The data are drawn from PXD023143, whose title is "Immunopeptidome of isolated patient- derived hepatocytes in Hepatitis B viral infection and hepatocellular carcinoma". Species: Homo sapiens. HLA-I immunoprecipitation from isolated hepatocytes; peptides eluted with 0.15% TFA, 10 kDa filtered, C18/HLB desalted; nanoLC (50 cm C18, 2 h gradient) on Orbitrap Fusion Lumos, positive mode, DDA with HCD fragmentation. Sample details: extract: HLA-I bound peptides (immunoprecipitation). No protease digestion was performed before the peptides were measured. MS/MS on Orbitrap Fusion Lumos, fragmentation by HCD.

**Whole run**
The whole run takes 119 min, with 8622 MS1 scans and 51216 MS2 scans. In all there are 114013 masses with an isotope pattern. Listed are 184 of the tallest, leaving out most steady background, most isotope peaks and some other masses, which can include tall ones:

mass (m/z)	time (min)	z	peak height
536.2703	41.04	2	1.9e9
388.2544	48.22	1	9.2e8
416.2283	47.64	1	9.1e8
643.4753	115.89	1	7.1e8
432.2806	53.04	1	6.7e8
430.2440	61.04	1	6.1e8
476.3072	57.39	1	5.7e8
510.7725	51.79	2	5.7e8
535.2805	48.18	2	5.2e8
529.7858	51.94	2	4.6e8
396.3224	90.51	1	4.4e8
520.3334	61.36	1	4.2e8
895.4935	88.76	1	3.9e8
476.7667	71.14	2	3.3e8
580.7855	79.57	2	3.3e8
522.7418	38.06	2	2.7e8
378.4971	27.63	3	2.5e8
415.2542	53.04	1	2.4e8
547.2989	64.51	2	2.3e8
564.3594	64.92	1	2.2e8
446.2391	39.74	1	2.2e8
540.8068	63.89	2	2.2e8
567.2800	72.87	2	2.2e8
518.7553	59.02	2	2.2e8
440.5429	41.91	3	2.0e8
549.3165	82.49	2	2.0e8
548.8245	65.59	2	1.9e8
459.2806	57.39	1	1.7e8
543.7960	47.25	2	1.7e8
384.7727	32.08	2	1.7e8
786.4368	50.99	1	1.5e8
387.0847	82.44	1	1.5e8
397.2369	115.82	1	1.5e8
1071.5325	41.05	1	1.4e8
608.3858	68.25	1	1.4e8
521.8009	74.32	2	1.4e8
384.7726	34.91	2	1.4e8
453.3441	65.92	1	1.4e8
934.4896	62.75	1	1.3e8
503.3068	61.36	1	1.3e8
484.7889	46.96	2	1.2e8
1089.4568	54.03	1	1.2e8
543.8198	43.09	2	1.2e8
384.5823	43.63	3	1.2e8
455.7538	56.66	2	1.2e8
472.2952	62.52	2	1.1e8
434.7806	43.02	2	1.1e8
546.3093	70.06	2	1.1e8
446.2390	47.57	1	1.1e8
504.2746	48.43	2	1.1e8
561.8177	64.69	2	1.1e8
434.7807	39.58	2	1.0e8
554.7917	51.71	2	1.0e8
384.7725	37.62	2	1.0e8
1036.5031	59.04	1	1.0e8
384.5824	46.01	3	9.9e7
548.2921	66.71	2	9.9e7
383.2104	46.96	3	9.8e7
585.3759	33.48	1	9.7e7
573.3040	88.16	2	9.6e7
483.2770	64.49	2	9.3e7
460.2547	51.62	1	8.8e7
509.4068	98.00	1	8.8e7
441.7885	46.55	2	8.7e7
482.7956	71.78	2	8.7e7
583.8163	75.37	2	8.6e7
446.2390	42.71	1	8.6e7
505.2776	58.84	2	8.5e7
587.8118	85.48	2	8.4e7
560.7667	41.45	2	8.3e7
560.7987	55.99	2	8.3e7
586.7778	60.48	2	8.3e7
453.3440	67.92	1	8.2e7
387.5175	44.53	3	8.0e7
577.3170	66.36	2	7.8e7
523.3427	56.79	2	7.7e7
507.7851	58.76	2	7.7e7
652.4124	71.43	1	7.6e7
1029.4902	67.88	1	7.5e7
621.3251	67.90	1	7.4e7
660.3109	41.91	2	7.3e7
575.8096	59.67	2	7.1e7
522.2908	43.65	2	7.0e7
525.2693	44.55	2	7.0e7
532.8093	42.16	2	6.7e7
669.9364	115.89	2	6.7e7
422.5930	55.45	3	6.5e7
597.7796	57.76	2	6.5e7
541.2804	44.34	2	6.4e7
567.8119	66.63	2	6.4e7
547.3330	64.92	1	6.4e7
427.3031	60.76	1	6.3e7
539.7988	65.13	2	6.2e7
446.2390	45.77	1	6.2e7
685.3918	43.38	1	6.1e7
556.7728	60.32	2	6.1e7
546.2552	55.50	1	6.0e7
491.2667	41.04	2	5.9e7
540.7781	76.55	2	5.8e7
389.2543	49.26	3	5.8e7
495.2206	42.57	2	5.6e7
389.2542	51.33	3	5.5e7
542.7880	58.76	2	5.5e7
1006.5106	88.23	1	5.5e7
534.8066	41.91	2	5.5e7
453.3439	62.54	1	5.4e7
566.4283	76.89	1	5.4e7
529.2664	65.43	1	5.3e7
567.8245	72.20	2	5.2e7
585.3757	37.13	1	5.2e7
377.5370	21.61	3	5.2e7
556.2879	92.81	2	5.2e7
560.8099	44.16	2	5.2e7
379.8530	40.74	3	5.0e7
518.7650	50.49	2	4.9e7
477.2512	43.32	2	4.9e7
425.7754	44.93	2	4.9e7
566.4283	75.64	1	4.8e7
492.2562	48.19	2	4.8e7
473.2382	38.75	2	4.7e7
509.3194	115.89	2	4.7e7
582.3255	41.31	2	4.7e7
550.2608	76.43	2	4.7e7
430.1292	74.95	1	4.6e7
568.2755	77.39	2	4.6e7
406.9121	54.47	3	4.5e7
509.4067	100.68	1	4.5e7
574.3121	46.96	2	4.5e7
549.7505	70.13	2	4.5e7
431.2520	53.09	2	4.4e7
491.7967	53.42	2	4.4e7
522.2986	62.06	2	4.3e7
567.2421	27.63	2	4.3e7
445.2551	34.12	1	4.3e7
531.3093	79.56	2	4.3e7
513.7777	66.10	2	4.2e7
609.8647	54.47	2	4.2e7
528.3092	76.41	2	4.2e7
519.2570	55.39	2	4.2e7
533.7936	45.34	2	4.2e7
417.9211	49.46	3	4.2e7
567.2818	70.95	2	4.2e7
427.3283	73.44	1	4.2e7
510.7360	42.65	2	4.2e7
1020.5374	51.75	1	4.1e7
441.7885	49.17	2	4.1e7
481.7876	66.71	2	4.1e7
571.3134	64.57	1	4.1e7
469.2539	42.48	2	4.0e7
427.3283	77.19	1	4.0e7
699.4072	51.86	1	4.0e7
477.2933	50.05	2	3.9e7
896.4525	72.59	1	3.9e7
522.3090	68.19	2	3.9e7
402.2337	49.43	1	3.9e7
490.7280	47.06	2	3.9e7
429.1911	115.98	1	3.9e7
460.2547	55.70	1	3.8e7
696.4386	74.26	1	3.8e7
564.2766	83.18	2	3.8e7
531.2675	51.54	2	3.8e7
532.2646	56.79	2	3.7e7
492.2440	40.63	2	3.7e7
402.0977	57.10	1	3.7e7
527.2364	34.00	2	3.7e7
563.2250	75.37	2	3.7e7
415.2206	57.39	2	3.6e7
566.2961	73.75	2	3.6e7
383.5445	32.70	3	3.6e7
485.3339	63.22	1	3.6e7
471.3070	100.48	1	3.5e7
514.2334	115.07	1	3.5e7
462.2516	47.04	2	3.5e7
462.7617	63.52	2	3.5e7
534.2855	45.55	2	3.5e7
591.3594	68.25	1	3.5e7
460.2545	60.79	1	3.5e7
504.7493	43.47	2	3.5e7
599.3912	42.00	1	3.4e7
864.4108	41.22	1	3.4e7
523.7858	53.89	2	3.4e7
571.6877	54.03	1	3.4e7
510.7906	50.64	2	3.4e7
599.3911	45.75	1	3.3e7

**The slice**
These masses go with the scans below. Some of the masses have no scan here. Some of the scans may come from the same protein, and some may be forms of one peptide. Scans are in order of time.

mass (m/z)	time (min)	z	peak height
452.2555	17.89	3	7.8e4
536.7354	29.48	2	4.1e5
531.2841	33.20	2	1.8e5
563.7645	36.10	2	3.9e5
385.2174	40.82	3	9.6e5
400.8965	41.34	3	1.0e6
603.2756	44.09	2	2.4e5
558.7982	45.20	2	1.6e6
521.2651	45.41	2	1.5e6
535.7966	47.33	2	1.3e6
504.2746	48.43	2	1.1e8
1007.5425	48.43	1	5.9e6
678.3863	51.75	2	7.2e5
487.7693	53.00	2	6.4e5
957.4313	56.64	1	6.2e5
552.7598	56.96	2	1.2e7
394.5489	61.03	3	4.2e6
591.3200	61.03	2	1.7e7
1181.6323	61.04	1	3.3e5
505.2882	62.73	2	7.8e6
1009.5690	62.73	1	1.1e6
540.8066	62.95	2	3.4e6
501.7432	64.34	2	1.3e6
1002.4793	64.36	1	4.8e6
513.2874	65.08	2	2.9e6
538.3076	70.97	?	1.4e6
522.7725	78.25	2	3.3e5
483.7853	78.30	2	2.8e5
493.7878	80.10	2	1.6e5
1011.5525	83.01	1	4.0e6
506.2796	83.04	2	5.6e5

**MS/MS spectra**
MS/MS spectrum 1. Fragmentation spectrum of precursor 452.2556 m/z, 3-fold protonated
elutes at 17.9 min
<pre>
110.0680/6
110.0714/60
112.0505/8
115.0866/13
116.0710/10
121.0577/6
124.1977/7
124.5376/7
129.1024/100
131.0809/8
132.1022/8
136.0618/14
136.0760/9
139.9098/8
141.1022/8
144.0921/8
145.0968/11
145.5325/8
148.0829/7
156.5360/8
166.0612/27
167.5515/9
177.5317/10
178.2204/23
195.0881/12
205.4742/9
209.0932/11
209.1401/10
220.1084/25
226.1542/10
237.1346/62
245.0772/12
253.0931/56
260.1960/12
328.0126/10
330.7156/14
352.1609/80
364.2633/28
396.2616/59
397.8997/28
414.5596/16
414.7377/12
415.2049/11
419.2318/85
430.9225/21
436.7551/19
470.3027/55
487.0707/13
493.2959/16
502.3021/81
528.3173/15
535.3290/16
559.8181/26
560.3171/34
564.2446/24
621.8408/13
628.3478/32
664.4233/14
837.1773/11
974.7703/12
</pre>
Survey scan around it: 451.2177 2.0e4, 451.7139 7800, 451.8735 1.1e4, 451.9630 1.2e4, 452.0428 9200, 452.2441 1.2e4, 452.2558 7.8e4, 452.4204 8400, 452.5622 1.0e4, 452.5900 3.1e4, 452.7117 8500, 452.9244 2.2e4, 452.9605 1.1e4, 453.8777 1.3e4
Shortlist:
  VHDPDKKKM[+15.9949]KL	secure
Fragment matches:
110.0714  Imm-H
132.1022  y1
209.1401  a2
237.1346  b2
260.1960  y2
352.1609  b3
364.2633  y6-CH4SO++
396.2616  y6++
419.2318  y10+++
430.9225  precursor-CH4SO+++
470.3027  y8-CH4SO++
493.2959  y8-H2O++
502.3021  y8++
535.3290  y4
559.8181  y9++
560.3171  y9++ isotope
564.2446  b5
628.3478  y10++

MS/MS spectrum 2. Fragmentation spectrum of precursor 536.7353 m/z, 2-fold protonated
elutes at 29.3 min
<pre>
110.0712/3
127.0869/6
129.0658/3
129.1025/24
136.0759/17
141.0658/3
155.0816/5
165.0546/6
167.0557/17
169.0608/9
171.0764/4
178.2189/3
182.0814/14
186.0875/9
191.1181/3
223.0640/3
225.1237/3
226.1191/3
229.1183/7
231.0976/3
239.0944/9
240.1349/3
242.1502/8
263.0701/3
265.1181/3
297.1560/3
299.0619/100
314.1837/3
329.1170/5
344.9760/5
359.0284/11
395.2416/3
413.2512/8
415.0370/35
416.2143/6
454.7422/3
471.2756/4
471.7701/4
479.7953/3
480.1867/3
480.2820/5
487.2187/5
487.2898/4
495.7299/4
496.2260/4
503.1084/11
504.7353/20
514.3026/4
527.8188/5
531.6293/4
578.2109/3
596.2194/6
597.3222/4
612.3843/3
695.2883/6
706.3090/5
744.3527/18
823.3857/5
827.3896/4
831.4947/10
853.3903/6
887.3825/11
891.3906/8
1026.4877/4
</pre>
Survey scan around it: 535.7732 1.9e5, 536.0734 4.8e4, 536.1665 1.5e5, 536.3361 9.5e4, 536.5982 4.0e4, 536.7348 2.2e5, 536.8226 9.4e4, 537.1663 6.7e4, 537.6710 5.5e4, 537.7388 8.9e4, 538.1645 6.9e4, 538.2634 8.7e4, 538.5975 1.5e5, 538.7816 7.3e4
Shortlist:
  GQKVTDDM[+15.9949]Y	secure
Fragment matches:
136.0759  Imm-Y
169.0608  b2-NH3
182.0814  y1
186.0875  b2
265.1181  y2-CH4SO
297.1560  b3-NH3
314.1837  b3
329.1170  y2
395.2416  b4-H2O
413.2512  b4
504.7353  precursor-CH4SO++
514.3026  b5
596.2194  y5-CH4SO
695.2883  y6-CH4SO
744.3527  b7
823.3857  y7-CH4SO
827.3896  b8-CH4SO
887.3825  y7
891.3906  b8

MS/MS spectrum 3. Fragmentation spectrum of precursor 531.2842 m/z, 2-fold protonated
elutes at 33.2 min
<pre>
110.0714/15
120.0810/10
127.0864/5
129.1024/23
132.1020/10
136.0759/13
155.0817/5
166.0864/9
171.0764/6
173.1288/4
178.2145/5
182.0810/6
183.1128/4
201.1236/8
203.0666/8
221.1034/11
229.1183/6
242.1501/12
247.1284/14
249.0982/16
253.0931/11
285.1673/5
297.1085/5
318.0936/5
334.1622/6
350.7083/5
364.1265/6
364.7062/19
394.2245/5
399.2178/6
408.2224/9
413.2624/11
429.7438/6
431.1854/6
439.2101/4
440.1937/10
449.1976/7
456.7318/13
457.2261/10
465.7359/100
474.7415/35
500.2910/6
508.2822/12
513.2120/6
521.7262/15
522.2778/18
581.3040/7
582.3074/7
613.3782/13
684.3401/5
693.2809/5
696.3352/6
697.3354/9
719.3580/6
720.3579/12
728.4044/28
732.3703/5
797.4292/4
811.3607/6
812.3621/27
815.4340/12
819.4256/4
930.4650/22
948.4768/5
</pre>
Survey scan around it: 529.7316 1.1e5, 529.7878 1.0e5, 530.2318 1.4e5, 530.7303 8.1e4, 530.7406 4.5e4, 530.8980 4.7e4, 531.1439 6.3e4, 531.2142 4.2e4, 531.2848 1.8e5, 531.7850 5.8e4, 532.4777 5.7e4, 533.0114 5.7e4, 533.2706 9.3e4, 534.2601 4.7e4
Shortlist:
  RQKSLDSDL	secure
Fragment matches:
132.1020  y1
173.1288  SL-CO internal
183.1128  SL-H2O internal
201.1236  SL internal
203.0666  DS internal
229.1183  y2-H2O
247.1284  y2
285.1673  b2
318.0936  DSD internal
334.1622  y3
364.7062  b6++
399.2178  b7-H2O++
408.2224  b7++
413.2624  b3
456.7318  b8-H2O++
457.2261  b8-NH3++
465.7359  b8++
500.2910  b4
522.2778  precursor-H2O++
613.3782  b5
728.4044  b6
797.4292  b7-H2O
815.4340  b7
930.4650  b8

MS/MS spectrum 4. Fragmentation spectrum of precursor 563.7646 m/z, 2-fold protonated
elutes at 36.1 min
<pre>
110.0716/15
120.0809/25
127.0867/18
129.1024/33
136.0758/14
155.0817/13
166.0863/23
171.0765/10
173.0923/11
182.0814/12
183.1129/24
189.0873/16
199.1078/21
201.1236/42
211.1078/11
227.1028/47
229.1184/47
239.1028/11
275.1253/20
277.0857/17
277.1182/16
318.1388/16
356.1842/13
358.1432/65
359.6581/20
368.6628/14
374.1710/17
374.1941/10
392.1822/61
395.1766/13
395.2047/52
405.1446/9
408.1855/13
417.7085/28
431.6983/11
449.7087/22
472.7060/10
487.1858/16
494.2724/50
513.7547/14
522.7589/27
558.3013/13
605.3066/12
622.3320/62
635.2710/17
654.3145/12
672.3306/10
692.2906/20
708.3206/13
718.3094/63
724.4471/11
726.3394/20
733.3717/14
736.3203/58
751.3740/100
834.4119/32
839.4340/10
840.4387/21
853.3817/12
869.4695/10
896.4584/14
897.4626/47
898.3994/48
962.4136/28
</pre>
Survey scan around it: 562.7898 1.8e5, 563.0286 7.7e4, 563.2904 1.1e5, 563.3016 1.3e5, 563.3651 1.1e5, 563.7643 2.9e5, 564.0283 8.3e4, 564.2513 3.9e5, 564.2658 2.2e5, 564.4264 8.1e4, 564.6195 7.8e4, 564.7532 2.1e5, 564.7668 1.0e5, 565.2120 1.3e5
Shortlist:
  EVM[+15.9949]EQVRGY	secure
Fragment matches:
136.0758  Imm-Y
182.0814  y1
201.1236  a2
211.1078  b2-H2O
229.1184  b2
239.1028  y2
358.1432  b3-H2O
395.2047  y3
405.1446  M[+15.9949]EQ internal
417.7085  y7-CH4SO++
449.7087  y7++
487.1858  b4-H2O
494.2724  y4
605.3066  y5-NH3
622.3320  y5
751.3740  y6
834.4119  y7-CH4SO
Probable second peptide in the scan: HHVNM[+15.9949]TPEF (2+), giving y1 166.0863, b2 275.1253, b3 374.1941, y3 392.1822, b5 635.2710, b6 736.3203, y7 853.3817, b8 962.4136

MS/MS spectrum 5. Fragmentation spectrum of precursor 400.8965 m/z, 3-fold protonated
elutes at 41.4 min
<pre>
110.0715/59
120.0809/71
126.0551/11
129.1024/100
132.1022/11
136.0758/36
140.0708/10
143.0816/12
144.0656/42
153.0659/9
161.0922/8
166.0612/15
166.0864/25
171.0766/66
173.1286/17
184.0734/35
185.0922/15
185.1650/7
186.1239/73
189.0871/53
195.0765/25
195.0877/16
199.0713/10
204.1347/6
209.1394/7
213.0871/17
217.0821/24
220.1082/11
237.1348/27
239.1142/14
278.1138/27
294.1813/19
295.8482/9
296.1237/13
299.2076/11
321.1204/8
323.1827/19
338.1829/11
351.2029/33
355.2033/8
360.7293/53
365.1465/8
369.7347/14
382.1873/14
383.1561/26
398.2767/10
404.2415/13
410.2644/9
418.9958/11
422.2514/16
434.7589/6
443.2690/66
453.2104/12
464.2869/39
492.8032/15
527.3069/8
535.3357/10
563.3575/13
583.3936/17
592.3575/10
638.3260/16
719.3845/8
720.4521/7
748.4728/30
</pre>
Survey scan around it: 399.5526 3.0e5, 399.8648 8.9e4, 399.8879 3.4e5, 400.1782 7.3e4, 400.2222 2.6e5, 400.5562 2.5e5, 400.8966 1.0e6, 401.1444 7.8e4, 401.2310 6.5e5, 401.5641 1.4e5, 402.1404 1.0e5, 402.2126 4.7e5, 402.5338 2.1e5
Shortlist:
  DTVHGKVLGKF	secure
Fragment matches:
110.0715  Imm-H
120.0809  Imm-F
166.0864  y1
189.0871  a2
199.0713  b2-H2O
217.0821  b2
294.1813  y2
295.8482  y8+++
299.2076  LGK internal
323.1827  HGK internal
338.1829  TVH internal
351.2029  y3
398.2767  GKVL internal
422.2514  VHGK internal
434.7589  y8-NH3++
443.2690  y8++
453.2104  b4
464.2869  y4
492.8032  y9++
563.3575  y5
638.3260  b6
719.3845  b7-H2O
748.4728  y7

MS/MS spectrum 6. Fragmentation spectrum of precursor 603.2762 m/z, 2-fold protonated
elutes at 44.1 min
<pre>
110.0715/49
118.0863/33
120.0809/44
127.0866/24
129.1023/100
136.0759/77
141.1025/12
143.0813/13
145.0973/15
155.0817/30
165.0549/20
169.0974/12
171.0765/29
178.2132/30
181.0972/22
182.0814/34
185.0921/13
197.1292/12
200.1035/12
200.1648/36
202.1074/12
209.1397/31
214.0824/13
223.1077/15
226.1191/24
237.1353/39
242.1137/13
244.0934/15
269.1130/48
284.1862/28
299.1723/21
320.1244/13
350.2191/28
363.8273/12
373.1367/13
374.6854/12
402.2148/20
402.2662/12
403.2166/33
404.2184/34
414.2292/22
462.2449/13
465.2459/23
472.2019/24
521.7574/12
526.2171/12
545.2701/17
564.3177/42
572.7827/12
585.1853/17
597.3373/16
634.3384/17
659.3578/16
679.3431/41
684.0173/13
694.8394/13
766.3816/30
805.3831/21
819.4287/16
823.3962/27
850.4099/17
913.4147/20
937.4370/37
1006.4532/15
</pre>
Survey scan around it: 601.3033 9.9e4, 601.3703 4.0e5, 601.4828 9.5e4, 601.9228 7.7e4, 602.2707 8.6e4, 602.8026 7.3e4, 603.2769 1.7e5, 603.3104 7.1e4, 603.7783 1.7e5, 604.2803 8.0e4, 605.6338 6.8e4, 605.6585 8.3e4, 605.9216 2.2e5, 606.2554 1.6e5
Shortlist:
  HVIDVDSGNSY	secure
Fragment matches:
110.0715  Imm-H
136.0759  Imm-Y
182.0814  y1
209.1397  a2
237.1353  b2
269.1130  y2
350.2191  b3
374.6854  b7-H2O++
465.2459  b4
564.3177  b5
679.3431  b6
766.3816  b7
805.3831  b8-H2O
823.3962  b8
937.4370  b9
1006.4532  b10-H2O

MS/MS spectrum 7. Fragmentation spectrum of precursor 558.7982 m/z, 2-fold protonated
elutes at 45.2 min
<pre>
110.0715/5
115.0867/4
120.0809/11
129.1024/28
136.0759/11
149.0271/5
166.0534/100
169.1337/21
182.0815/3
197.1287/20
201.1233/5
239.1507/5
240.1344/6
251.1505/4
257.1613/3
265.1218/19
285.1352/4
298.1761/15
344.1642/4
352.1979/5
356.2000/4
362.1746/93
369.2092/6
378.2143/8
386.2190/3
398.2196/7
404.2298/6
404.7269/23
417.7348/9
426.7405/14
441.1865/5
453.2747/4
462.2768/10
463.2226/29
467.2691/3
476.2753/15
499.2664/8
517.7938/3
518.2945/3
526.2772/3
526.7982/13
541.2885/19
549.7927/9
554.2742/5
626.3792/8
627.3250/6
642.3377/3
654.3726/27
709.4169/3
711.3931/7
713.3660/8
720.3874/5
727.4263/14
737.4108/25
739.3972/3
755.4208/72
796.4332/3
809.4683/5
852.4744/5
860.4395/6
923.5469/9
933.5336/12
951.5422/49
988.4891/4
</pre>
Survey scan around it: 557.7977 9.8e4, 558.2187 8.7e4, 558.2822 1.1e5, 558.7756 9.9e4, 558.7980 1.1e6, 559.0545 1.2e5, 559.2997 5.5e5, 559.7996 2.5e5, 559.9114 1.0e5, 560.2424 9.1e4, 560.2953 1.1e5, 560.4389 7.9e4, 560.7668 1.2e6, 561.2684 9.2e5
Shortlist:
  KQFHLTPVM[+15.9949]	secure
Fragment matches:
110.0715  Imm-H
120.0809  Imm-F
166.0534  y1
169.1337  PV-CO internal
197.1287  PV internal
201.1233  y2-CH4SO
239.1507  b2-H2O
240.1344  b2-NH3
251.1505  HL internal
257.1613  b2
265.1218  y2
285.1352  FH internal
298.1761  y3-CH4SO
344.1642  y3-H2O
352.1979  HLT internal
362.1746  y3
369.2092  b6-H2O++
378.2143  b6++
386.2190  b3-H2O
398.2196  FHL internal
404.2298  b3
417.7348  b7-H2O++
426.7405  b7++
463.2226  y4
467.2691  b8-H2O++
476.2753  b8++
499.2664  FHLT internal
526.2772  QFHL internal
526.7982  precursor-CH4SO++
541.2885  b4
549.7927  precursor-H2O++
626.3792  a5
654.3726  b5
713.3660  y6
727.4263  a6
737.4108  b6-H2O
755.4208  b6
796.4332  y7-CH4SO
852.4744  b7
860.4395  y7
923.5469  a8
933.5336  b8-H2O
951.5422  b8
988.4891  y8

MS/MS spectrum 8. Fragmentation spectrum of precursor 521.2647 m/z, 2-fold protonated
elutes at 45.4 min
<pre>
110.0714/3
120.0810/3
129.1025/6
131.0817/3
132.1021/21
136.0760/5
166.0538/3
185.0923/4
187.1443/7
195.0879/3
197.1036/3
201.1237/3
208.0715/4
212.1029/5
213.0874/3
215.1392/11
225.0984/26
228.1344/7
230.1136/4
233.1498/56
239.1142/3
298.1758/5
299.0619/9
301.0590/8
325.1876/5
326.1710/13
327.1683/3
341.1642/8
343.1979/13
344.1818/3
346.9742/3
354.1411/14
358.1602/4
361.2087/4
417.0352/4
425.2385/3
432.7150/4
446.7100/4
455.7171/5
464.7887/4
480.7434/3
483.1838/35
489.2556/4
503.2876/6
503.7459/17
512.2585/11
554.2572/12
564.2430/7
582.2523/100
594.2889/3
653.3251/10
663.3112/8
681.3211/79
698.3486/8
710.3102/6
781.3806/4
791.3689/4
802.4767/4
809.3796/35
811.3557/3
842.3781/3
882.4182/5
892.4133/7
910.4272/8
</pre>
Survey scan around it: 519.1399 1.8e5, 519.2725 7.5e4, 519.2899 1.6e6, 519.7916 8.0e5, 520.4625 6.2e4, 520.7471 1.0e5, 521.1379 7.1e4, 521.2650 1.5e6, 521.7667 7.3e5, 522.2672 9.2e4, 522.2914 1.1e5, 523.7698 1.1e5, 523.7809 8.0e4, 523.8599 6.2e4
Shortlist:
  SHEEVVQTL	secure
Fragment matches:
110.0714  Imm-H
132.1021  y1
197.1036  a2
212.1029  QT-H2O internal
215.1392  y2-H2O
225.0984  b2
228.1344  VQ internal
230.1136  QT internal
233.1498  y2
341.1642  b6++
343.1979  y3-H2O
344.1818  y3-NH3
354.1411  b3
358.1602  EEV internal
361.2087  y3
446.7100  b8-H2O++
455.7171  b8++
483.1838  b4
512.2585  precursor-H2O++
554.2572  a5
564.2430  b5-H2O
582.2523  b5
653.3251  a6
663.3112  b6-H2O
681.3211  b6
781.3806  a7
791.3689  b7-H2O
809.3796  b7
892.4133  b8-H2O
910.4272  b8

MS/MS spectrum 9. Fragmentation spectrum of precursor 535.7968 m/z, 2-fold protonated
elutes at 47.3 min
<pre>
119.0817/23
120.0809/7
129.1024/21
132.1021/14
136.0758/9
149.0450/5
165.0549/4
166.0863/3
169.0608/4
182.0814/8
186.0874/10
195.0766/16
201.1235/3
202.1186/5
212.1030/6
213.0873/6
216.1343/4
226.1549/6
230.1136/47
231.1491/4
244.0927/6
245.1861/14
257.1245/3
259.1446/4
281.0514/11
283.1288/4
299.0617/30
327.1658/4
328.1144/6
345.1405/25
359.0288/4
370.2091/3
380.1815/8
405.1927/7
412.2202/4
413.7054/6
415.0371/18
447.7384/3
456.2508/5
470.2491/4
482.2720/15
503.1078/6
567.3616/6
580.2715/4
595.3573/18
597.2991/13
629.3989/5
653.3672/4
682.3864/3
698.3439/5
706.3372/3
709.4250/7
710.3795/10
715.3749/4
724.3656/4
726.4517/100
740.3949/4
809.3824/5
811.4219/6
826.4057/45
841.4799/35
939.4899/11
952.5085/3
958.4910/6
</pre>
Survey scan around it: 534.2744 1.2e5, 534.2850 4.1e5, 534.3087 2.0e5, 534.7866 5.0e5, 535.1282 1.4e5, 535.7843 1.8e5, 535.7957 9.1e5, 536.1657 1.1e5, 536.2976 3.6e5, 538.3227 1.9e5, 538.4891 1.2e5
Shortlist:
  TQDPKAGQLL	probable
  TQDPKAGQLI	outside chance
Fragment matches (best match):
132.1021  y1
186.0874  GQ internal
202.1186  a2
212.1030  b2-H2O
213.0873  b2-NH3
226.1549  PK internal
230.1136  b2
244.0927  QD internal
245.1861  y2
257.1245  AGQ internal
328.1144  b3-NH3
345.1405  b3
370.2091  AGQL internal
405.1927  b8-NH3++
412.2202  DPKA internal
413.7054  b8++
470.2491  b9++
482.2720  PKAGQ internal
595.3573  PKAGQL internal
629.3989  y6
698.3439  b7
709.4250  y7-NH3
726.4517  y7
809.3824  b8-NH3
826.4057  b8
841.4799  y8
939.4899  b9
952.5085  y9-NH3

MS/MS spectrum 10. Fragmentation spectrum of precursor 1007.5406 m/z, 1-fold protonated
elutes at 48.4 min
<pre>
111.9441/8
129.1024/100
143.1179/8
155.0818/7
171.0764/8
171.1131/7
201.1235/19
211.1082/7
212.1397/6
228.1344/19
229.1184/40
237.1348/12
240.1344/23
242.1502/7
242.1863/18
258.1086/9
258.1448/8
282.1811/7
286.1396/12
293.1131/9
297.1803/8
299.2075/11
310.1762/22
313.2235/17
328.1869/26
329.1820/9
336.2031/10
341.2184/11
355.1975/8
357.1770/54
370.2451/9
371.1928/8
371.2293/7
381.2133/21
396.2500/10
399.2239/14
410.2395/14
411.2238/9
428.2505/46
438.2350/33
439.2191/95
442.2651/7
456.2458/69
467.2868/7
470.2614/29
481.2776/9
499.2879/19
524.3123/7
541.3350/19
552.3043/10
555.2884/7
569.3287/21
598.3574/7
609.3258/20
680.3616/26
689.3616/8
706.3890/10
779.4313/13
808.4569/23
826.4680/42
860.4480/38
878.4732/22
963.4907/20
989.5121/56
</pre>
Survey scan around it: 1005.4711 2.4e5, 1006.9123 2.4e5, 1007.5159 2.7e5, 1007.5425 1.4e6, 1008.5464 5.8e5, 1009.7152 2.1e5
Shortlist:
  EVVAGIKEY	secure
Fragment matches:
143.1179  VA-CO internal
171.1131  VA internal
201.1235  a2
228.1344  VAG internal
229.1184  b2
240.1344  KE-H2O internal
242.1502  AGI internal
242.1863  IK internal
258.1448  KE internal
293.1131  y2-H2O
299.2075  GIK internal
328.1869  b3
341.2184  VAGI internal
370.2451  AGIK internal
371.2293  a4
381.2133  b4-H2O
399.2239  b4
428.2505  a5
438.2350  b5-H2O
439.2191  y3
456.2458  b5
541.3350  a6
552.3043  y4
569.3287  b6
609.3258  y5
680.3616  y6
779.4313  y7
808.4569  b8-H2O
826.4680  b8

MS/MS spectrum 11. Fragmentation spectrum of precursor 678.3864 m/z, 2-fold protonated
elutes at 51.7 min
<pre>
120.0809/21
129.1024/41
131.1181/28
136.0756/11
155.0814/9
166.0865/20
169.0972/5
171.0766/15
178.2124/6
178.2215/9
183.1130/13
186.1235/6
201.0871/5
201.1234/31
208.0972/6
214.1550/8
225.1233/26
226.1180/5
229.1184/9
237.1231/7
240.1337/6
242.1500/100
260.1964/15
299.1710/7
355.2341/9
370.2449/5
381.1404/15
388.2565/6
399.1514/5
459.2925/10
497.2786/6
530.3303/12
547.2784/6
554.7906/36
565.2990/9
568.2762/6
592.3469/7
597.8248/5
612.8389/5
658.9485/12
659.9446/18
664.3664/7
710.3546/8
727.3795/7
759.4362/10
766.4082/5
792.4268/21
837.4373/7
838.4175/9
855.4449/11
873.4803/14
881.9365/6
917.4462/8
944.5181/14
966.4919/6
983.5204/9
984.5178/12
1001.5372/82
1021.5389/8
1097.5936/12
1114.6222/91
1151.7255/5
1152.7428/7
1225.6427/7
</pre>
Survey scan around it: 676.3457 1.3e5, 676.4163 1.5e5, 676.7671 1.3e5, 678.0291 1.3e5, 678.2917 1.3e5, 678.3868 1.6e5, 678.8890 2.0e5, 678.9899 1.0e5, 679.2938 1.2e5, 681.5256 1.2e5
Shortlist:
  LQIGANTQAAQKL	secure
Fragment matches:
214.1550  a2
225.1233  b2-NH3
242.1500  b2
260.1964  y2
299.1710  QIG internal
355.2341  b3
370.2449  y3-H2O
388.2565  y3
459.2925  y4
530.3303  y5
612.8389  b12++
759.4362  y7
873.4803  y8
944.5181  y9
983.5204  y10-H2O
984.5178  y10-NH3
1001.5372  y10
1097.5936  y11-NH3
1114.6222  y11

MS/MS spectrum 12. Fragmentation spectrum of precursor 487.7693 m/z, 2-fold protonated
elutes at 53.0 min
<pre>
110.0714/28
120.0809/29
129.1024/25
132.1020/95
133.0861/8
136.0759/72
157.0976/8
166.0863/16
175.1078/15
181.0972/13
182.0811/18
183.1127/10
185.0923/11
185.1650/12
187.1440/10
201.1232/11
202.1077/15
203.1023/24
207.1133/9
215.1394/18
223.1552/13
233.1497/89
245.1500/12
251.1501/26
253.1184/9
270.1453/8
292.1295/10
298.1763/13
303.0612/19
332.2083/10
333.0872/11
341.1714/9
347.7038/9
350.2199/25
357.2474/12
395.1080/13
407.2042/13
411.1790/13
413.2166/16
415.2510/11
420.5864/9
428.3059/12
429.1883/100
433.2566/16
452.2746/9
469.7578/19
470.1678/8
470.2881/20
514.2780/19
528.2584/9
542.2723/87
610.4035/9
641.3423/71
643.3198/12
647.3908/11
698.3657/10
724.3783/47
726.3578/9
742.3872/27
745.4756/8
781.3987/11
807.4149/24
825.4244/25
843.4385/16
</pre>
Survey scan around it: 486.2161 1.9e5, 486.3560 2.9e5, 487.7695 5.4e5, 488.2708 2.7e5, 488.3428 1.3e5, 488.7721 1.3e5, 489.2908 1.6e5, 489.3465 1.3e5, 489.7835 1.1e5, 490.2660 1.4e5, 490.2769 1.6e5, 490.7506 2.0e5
Shortlist:
  YQHIVTTL	probable
Fragment matches:
110.0714  Imm-H
132.1020  y1
136.0759  Imm-Y
175.1078  TT-CO internal
183.1127  VT-H2O internal
185.0923  TT-H2O internal
201.1232  VT internal
203.1023  TT internal
215.1394  y2-H2O
223.1552  HI-CO internal
233.1497  y2
251.1501  HI internal
292.1295  b2
350.2199  HIV internal
411.1790  b3-H2O
413.2166  b7-H2O++
415.2510  y4-H2O
429.1883  b3
514.2780  a4
542.2723  b4
641.3423  b5
724.3783  b6-H2O
742.3872  b6
825.4244  b7-H2O
843.4385  b7

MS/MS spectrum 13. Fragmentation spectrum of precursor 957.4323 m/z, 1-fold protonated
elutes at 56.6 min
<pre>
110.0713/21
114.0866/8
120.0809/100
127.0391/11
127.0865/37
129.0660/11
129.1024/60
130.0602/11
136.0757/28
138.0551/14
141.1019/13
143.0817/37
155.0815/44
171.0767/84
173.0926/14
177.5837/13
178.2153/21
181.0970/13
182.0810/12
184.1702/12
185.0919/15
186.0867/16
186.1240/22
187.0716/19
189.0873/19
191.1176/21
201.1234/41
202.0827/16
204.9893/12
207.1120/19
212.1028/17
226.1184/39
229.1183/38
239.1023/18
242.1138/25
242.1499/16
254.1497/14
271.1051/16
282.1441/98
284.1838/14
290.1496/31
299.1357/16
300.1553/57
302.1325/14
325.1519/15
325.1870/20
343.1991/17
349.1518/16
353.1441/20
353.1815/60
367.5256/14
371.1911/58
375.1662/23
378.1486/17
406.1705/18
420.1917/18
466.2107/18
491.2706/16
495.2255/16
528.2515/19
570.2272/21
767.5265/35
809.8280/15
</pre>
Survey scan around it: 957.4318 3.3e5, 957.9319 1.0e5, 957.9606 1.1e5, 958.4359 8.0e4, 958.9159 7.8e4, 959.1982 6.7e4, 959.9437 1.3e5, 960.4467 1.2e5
Shortlist:
  EVAAFSNGY	secure
Fragment matches:
120.0809  Imm-F
136.0757  Imm-Y
182.0810  y1
201.1234  a2
229.1183  b2
239.1023  y2
242.1499  VAA internal
290.1496  AAF internal
300.1553  b3
343.1991  a4
349.1518  FSN internal
353.1441  y3
353.1815  b4-H2O
371.1911  b4
406.1705  FSNG internal

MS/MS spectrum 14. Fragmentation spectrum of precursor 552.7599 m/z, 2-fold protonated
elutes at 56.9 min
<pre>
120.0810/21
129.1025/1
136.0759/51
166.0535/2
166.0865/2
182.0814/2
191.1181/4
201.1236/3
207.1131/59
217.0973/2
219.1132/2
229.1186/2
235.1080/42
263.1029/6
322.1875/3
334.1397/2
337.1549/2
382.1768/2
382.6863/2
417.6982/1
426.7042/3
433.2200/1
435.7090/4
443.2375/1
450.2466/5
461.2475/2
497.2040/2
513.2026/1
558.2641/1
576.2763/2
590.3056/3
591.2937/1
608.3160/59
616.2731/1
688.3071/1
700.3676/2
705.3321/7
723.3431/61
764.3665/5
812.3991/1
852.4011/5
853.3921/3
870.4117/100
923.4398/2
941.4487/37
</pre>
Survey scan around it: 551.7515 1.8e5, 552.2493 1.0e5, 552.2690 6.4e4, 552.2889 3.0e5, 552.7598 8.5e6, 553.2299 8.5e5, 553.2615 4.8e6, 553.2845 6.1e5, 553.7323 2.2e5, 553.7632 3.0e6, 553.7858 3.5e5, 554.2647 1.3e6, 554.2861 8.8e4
Shortlist:
  YAQARFDAY	probable
  YAQARDFAY	outside chance
Fragment matches (best match):
120.0810  Imm-F
136.0759  Imm-Y
182.0814  y1
207.1131  a2
217.0973  b2-H2O
235.1080  b2
263.1029  FD internal
334.1397  FDA internal
417.6982  b7-H2O++
426.7042  b7++
435.7090  y7++
497.2040  y4-H2O
590.3056  b5
852.4011  b7
853.3921  y7-NH3
870.4117  y7
923.4398  b8
941.4487  y8

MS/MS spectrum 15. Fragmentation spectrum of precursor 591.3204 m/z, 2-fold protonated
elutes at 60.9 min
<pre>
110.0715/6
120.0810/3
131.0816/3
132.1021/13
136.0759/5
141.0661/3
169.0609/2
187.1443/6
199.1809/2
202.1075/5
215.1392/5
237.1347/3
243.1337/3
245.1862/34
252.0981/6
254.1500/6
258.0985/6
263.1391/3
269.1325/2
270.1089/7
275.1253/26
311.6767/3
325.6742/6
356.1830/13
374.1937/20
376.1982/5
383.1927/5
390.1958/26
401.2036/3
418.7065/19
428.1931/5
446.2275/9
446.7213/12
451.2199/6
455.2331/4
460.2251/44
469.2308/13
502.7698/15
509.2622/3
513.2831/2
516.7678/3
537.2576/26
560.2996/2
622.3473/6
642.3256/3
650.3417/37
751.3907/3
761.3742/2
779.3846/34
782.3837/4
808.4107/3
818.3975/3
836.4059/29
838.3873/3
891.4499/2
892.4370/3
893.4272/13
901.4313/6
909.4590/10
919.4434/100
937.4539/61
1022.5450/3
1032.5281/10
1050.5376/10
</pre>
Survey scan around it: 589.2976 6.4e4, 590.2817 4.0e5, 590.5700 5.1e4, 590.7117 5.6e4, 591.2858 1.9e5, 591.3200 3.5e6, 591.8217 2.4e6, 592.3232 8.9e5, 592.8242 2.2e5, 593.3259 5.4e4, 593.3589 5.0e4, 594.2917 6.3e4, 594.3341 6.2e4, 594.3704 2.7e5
Shortlist:
  HHVYLEGTLL	secure
Fragment matches:
110.0715  Imm-H
132.1021  y1
136.0759  Imm-Y
187.1443  TL-CO internal
215.1392  TL internal
237.1347  HV internal
243.1337  LE internal
245.1862  y2
263.1391  VY internal
275.1253  b2
325.6742  b5++
356.1830  b3-H2O
374.1937  b3
390.1958  b6++
401.2036  LEGT internal
418.7065  b7++
460.2251  b8-H2O++
469.2308  b8++
509.2622  a4
513.2831  HVYL internal
516.7678  b9-H2O++
537.2576  b4
622.3473  a5
650.3417  b5
751.3907  a6
761.3742  b6-H2O
779.3846  b6
808.4107  a7
818.3975  b7-H2O
836.4059  b7
909.4590  a8
919.4434  b8-H2O
937.4539  b8
1022.5450  a9
1032.5281  b9-H2O
1050.5376  b9

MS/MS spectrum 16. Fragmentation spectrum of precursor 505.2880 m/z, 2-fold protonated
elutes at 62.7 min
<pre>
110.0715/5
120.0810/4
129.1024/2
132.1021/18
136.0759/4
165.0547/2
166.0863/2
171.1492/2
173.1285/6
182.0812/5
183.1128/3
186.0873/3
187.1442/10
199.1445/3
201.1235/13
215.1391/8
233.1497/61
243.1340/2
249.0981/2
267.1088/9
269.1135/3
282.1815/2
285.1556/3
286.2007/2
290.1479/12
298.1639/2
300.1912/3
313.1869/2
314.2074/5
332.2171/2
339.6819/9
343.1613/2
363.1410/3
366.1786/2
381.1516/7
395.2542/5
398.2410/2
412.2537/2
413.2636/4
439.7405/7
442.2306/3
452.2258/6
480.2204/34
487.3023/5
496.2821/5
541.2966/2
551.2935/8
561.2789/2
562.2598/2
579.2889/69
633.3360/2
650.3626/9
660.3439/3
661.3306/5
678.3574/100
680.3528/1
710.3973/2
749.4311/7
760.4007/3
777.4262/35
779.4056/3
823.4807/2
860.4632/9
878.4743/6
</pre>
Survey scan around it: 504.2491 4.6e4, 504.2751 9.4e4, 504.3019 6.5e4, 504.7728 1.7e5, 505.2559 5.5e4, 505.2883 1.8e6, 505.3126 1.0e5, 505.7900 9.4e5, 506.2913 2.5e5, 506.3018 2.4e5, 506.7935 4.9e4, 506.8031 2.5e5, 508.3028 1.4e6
Shortlist:
  HENVVVVTI	secure
Fragment matches:
110.0715  Imm-H
132.1021  y1
171.1492  VV-CO internal
173.1285  VT-CO internal
183.1128  VT-H2O internal
199.1445  VV internal
201.1235  VT internal
215.1391  y2-H2O
233.1497  y2
249.0981  b2-H2O
267.1088  b2
282.1815  VVT-H2O internal
290.1479  b5++
300.1912  VVT internal
313.1869  NVV internal
314.2074  y3-H2O
332.2171  y3
339.6819  b6++
343.1613  ENV internal
363.1410  b3-H2O
381.1516  b3
412.2537  NVVV internal
439.7405  b8++
442.2306  ENVV internal
452.2258  a4
480.2204  b4
496.2821  precursor-H2O++
551.2935  a5
561.2789  b5-H2O
562.2598  b5-NH3
579.2889  b5
650.3626  a6
660.3439  b6-H2O
661.3306  b6-NH3
678.3574  b6
749.4311  a7
760.4007  b7-NH3
777.4262  b7
860.4632  b8-H2O
878.4743  b8

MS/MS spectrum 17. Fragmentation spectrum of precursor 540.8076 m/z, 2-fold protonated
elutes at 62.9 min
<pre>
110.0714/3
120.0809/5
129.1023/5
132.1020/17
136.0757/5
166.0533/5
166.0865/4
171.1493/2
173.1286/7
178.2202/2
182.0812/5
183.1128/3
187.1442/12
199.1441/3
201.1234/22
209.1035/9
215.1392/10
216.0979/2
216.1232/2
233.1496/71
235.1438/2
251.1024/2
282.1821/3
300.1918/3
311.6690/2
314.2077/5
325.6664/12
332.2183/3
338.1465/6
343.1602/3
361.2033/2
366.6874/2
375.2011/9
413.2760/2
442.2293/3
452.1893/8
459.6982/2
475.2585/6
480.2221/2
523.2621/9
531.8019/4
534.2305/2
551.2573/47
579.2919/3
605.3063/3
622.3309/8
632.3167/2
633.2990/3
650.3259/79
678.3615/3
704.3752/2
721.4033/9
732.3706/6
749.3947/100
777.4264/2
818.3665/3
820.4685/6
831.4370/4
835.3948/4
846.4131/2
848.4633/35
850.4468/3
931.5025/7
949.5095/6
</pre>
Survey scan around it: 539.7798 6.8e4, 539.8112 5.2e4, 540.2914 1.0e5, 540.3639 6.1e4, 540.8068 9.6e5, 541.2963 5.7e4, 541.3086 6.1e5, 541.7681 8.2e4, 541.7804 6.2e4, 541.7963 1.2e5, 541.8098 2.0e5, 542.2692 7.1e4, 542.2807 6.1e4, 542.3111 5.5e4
Compared with scan 16, the neutral mass is about 71.04 Da heavier. The peaks in common include scan 16's y1, y2 and y3. Moved by the same mass, divided by the ion's charge: scan 16's b2 to 338.1465 (b3 here), b3 to 452.1893 (b4 here), b4 to 551.2573 (b5 here), b5 to 650.3259 (b6 here), b5++ to 325.6664 (b6++ here).
Shortlist:
  AHENVVVVTI	secure
Fragment matches:
110.0714  Imm-H
132.1020  y1
171.1493  VV-CO internal
173.1286  VT-CO internal
183.1128  VT-H2O internal
199.1441  VV internal
201.1234  VT internal
209.1035  b2
215.1392  y2-H2O
233.1496  y2
282.1821  VVT-H2O internal
300.1918  VVT internal
314.2077  y3-H2O
325.6664  b6++
332.2183  y3
338.1465  b3
343.1602  ENV internal
366.6874  b7-NH3++
375.2011  b7++
413.2760  y4-H2O
442.2293  ENVV internal
452.1893  b4
475.2585  b9++
480.2221  HENV internal
523.2621  a5
531.8019  precursor-H2O++
534.2305  b5-NH3
551.2573  b5
622.3309  a6
632.3167  b6-H2O
633.2990  b6-NH3
650.3259  b6
721.4033  a7
732.3706  b7-NH3
749.3947  b7
820.4685  a8
831.4370  b8-NH3
848.4633  b8
931.5025  b9-H2O
949.5095  b9

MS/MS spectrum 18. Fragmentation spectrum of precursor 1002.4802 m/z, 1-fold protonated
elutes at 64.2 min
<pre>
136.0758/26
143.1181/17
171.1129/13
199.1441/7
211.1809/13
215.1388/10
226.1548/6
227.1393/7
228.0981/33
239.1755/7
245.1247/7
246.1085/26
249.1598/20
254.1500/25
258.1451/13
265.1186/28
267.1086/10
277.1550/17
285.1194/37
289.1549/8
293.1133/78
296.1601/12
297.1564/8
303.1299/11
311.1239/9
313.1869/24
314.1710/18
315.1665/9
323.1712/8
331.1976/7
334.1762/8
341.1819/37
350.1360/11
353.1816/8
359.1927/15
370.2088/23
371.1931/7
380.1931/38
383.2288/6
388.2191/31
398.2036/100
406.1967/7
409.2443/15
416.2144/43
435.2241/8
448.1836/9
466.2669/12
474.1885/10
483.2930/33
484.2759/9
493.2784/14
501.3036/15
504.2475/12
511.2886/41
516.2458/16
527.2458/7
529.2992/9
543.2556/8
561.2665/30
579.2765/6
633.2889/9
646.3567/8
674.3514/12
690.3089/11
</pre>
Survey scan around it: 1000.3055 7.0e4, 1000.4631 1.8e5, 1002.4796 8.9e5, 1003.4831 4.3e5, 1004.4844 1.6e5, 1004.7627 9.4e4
Shortlist:
  GISGTIYEY	secure
Fragment matches:
136.0758  Imm-Y
143.1181  a2
171.1129  b2
228.0981  SGT-H2O internal
246.1085  SGT internal
258.1451  b3
293.1133  y2-H2O
297.1564  b4-H2O
311.1239  y2
315.1665  b4
359.1927  ISGT internal
388.2191  a5
398.2036  b5-H2O
406.1967  IYE internal
416.2144  b5
435.2241  GTIY internal
474.1885  y3
501.3036  a6
511.2886  b6-H2O
529.2992  b6
674.3514  b7-H2O

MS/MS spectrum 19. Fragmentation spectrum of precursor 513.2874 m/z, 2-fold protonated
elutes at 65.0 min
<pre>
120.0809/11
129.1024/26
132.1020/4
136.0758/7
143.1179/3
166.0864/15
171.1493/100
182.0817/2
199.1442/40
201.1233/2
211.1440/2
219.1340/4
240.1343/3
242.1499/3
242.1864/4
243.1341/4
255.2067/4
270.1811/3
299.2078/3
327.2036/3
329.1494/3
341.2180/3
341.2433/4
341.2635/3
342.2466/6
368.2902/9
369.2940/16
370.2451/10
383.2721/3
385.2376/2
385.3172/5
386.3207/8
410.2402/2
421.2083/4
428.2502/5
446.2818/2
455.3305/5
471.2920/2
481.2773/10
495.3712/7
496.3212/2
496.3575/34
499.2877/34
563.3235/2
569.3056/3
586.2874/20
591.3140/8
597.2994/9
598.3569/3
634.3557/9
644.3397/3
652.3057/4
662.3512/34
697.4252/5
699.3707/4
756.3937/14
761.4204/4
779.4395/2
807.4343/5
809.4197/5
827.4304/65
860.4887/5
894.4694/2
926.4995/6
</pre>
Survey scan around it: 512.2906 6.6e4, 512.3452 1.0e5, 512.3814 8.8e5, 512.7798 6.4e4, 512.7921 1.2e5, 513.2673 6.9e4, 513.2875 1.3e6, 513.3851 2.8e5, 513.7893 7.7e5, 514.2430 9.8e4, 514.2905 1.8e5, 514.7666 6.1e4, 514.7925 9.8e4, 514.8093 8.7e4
Shortlist:
  VVAGIKEYF	secure
Fragment matches:
120.0809  Imm-F
136.0758  Imm-Y
166.0864  y1
171.1493  a2
199.1442  b2
242.1499  AGI internal
242.1864  a3
270.1811  b3
299.2078  a4
327.2036  b4
329.1494  y2
341.2180  VAGI internal
370.2451  AGIK internal
421.2083  KEY internal
428.2502  GIKE internal
586.2874  y4
697.4252  b7
699.3707  y5
756.3937  y6
809.4197  y7-H2O
827.4304  y7
860.4887  b8
926.4995  y8

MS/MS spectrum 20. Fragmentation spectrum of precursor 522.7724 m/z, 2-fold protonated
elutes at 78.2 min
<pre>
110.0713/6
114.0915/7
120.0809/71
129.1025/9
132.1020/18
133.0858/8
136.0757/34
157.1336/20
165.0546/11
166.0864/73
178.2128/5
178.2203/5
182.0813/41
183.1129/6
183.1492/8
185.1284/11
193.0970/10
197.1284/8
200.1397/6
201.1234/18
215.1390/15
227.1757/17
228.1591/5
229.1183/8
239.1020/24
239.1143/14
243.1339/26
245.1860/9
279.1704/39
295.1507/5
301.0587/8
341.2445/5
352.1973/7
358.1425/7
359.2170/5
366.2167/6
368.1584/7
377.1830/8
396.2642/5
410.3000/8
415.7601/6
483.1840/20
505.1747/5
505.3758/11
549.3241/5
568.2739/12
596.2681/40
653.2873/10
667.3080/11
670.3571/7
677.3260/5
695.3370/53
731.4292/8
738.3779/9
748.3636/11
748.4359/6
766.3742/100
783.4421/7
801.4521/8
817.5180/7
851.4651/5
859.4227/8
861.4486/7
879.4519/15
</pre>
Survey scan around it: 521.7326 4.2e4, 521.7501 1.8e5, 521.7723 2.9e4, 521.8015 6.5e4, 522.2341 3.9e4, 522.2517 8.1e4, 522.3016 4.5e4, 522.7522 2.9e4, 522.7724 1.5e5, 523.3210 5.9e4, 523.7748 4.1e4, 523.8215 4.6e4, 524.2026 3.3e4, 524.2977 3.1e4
Shortlist:
  THEDIVALF	secure
Fragment matches:
110.0713  Imm-H
120.0809  Imm-F
157.1336  AL-CO internal
166.0864  y1
185.1284  AL internal
201.1234  DI-CO internal
229.1183  DI internal
239.1143  b2
279.1704  y2
368.1584  b3
483.1840  b4
568.2739  a5
596.2681  b5
677.3260  b6-H2O
695.3370  b6
738.3779  a7
748.3636  b7-H2O
766.3742  b7
851.4651  a8
861.4486  b8-H2O
879.4519  b8

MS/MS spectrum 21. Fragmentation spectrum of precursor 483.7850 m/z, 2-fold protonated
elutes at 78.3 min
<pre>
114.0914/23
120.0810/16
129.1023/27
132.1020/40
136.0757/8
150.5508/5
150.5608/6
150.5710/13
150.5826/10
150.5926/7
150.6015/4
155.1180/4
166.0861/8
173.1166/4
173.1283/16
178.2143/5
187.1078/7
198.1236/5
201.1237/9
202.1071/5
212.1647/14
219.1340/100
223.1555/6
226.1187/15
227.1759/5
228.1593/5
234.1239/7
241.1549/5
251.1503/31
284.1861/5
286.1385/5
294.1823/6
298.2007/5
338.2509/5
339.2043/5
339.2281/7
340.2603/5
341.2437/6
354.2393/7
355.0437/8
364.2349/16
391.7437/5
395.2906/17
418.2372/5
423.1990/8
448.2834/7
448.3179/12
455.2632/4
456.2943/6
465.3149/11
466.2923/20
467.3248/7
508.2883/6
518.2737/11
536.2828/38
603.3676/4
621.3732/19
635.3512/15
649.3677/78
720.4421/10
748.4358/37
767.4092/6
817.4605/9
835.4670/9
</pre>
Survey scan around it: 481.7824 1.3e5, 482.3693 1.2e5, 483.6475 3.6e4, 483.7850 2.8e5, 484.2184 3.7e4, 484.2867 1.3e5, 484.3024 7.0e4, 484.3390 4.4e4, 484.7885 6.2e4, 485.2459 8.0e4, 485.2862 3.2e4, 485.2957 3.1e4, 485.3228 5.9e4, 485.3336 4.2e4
Shortlist:
  LHIGDIVSL	secure
Fragment matches:
114.0914  y1-H2O
132.1020  y1
187.1078  VS internal
201.1237  y2-H2O
219.1340  y2
223.1555  a2
251.1503  b2
286.1385  IGD internal
364.2349  b3
418.2372  b8++
423.1990  HIGD internal
508.2883  a5
518.2737  b5-H2O
536.2828  b5
621.3732  a6
649.3677  b6
720.4421  a7
748.4358  b7
817.4605  b8-H2O
835.4670  b8

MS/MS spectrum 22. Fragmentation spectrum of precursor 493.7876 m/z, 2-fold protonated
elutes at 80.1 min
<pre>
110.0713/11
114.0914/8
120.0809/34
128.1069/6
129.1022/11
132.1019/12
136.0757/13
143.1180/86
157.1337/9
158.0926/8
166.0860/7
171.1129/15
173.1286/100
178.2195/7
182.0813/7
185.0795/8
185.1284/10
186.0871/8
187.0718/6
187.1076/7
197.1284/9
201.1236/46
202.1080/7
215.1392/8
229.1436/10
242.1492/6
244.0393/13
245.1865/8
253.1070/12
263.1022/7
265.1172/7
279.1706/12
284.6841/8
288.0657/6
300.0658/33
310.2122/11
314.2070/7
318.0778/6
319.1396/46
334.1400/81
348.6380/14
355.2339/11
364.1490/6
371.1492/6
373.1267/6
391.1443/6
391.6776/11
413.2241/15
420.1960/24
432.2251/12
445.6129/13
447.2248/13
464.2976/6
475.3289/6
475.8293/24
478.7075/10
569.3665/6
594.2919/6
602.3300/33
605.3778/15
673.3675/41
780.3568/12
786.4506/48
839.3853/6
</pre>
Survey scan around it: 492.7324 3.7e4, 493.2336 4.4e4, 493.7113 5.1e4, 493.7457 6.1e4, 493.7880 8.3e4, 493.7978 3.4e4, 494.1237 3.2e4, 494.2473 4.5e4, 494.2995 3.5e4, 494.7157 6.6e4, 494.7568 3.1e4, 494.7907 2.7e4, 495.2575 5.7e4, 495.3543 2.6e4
Shortlist:
  SIIAGLLHY	probable
Fragment matches:
110.0713  Imm-H
136.0757  Imm-Y
173.1286  a2
182.0813  y1
201.1236  b2
242.1492  IAG internal
314.2070  b3
319.1396  y2
355.2339  IIAG internal
432.2251  y3
602.3300  y5
673.3675  y6
786.4506  y7

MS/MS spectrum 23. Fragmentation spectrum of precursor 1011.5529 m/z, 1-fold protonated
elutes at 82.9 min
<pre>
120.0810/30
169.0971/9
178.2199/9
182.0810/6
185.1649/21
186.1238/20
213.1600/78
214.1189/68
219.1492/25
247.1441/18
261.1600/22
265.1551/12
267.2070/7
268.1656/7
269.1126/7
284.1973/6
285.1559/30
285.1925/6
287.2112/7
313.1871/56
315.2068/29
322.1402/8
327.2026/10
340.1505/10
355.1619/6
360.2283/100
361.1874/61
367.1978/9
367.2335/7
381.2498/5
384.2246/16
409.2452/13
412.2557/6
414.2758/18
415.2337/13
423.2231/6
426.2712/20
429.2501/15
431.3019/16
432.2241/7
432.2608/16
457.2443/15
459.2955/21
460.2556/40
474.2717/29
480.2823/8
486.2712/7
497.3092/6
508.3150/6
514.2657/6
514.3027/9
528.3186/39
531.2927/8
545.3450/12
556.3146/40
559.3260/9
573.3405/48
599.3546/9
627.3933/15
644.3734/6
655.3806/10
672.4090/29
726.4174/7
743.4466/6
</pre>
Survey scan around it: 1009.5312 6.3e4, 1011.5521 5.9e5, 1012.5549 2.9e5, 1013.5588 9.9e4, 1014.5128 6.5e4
Shortlist:
  VLFVNVASY	secure
Fragment matches:
120.0810  Imm-F
182.0810  y1
185.1649  a2
213.1600  b2
269.1126  y2
285.1559  NVA internal
313.1871  VNV internal
322.1402  y3-H2O
340.1505  y3
360.2283  b3
361.1874  FVN internal
384.2246  VNVA internal
431.3019  a4
459.2955  b4
460.2556  FVNV internal
474.2717  LFVN internal
545.3450  a5
556.3146  b5-NH3
573.3405  b5
655.3806  b6-NH3
672.4090  b6
726.4174  b7-NH3
743.4466  b7

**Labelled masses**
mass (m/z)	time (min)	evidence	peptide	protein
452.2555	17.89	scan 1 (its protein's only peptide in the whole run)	VHDPDKKKM[+15.9949]KL	GTF3A (rests on one peptide)
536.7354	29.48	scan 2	GQKVTDDM[+15.9949]Y	QRICH1
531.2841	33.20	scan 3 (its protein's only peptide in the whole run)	RQKSLDSDL	GIT2 (rests on one peptide)
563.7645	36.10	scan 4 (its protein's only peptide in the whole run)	EVM[+15.9949]EQVRGY	OXSR1 (or a close relative) (rests on one peptide)
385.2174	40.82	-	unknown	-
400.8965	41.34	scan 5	DTVHGKVLGKF	CES1
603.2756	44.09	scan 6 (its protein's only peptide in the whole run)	HVIDVDSGNSY	TNIK (rests on one peptide)
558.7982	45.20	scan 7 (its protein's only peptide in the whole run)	KQFHLTPVM[+15.9949]	NMT1 (rests on one peptide)
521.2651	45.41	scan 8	SHEEVVQTL	QRICH1
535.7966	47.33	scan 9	TQDPKAGQLL	CES1 (or a close relative)
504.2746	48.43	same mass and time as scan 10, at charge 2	EVVAGIKEY	MORF4L1 (or a close relative)
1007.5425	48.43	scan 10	EVVAGIKEY	MORF4L1 (or a close relative)
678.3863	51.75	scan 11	LQIGANTQAAQKL	CES1
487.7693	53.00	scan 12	YQHIVTTL	PCYOX1
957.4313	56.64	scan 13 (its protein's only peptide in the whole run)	EVAAFSNGY	TNFRSF21 (rests on one peptide)
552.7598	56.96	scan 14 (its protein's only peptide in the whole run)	YAQARFDAY	CHKA (rests on one peptide)
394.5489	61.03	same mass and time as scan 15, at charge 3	HHVYLEGTLL	ALDOB (or a close relative)
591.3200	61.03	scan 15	HHVYLEGTLL	ALDOB (or a close relative)
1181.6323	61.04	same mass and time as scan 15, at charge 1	HHVYLEGTLL	ALDOB (or a close relative)
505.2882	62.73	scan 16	HENVVVVTI	CES1 (or a close relative)
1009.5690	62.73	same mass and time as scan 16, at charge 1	HENVVVVTI	CES1 (or a close relative)
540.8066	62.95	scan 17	AHENVVVVTI	CES1 (or a close relative)
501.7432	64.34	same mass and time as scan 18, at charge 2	GISGTIYEY	GPX3
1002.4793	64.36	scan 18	GISGTIYEY	GPX3
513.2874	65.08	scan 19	VVAGIKEYF	MORF4L1 (or a close relative)
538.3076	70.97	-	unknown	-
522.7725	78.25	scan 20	THEDIVALF	MORF4L1
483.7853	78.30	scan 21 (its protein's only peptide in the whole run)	LHIGDIVSL	ITPR3 (rests on one peptide)
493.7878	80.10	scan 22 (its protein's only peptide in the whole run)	SIIAGLLHY	ADGRL4 (rests on one peptide)
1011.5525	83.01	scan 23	VLFVNVASY	GPX3
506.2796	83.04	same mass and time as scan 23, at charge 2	VLFVNVASY	GPX3

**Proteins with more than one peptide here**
- Scans 2 and 8: 2 peptides of Transcriptional regulator QRICH1 (QRICH1, Q2TAL8). These scans cover residues 371-379 and 680-688 of its 776 residues.
- Scans 5, 9, 11, 16 and 17: 5 peptides of Liver carboxylesterase 1 (CES1, P23141). These scans cover residues 27-37, 88-97, 159-168 and 527-539 of its 567 residues. 3 of the peptides could also come from a close relative.
- Scans 10, 19 and 20: 3 peptides of Mortality factor 4-like protein 1 (MORF4L1, Q9UBU8). These scans cover residues 66-74 and 255-264 of its 362 residues. 2 of the peptides could also come from a close relative.
- Scans 18 and 23: 2 peptides of Glutathione peroxidase 3 (GPX3, P22352). These scans cover residues 35-43 and 64-72 of its 226 residues.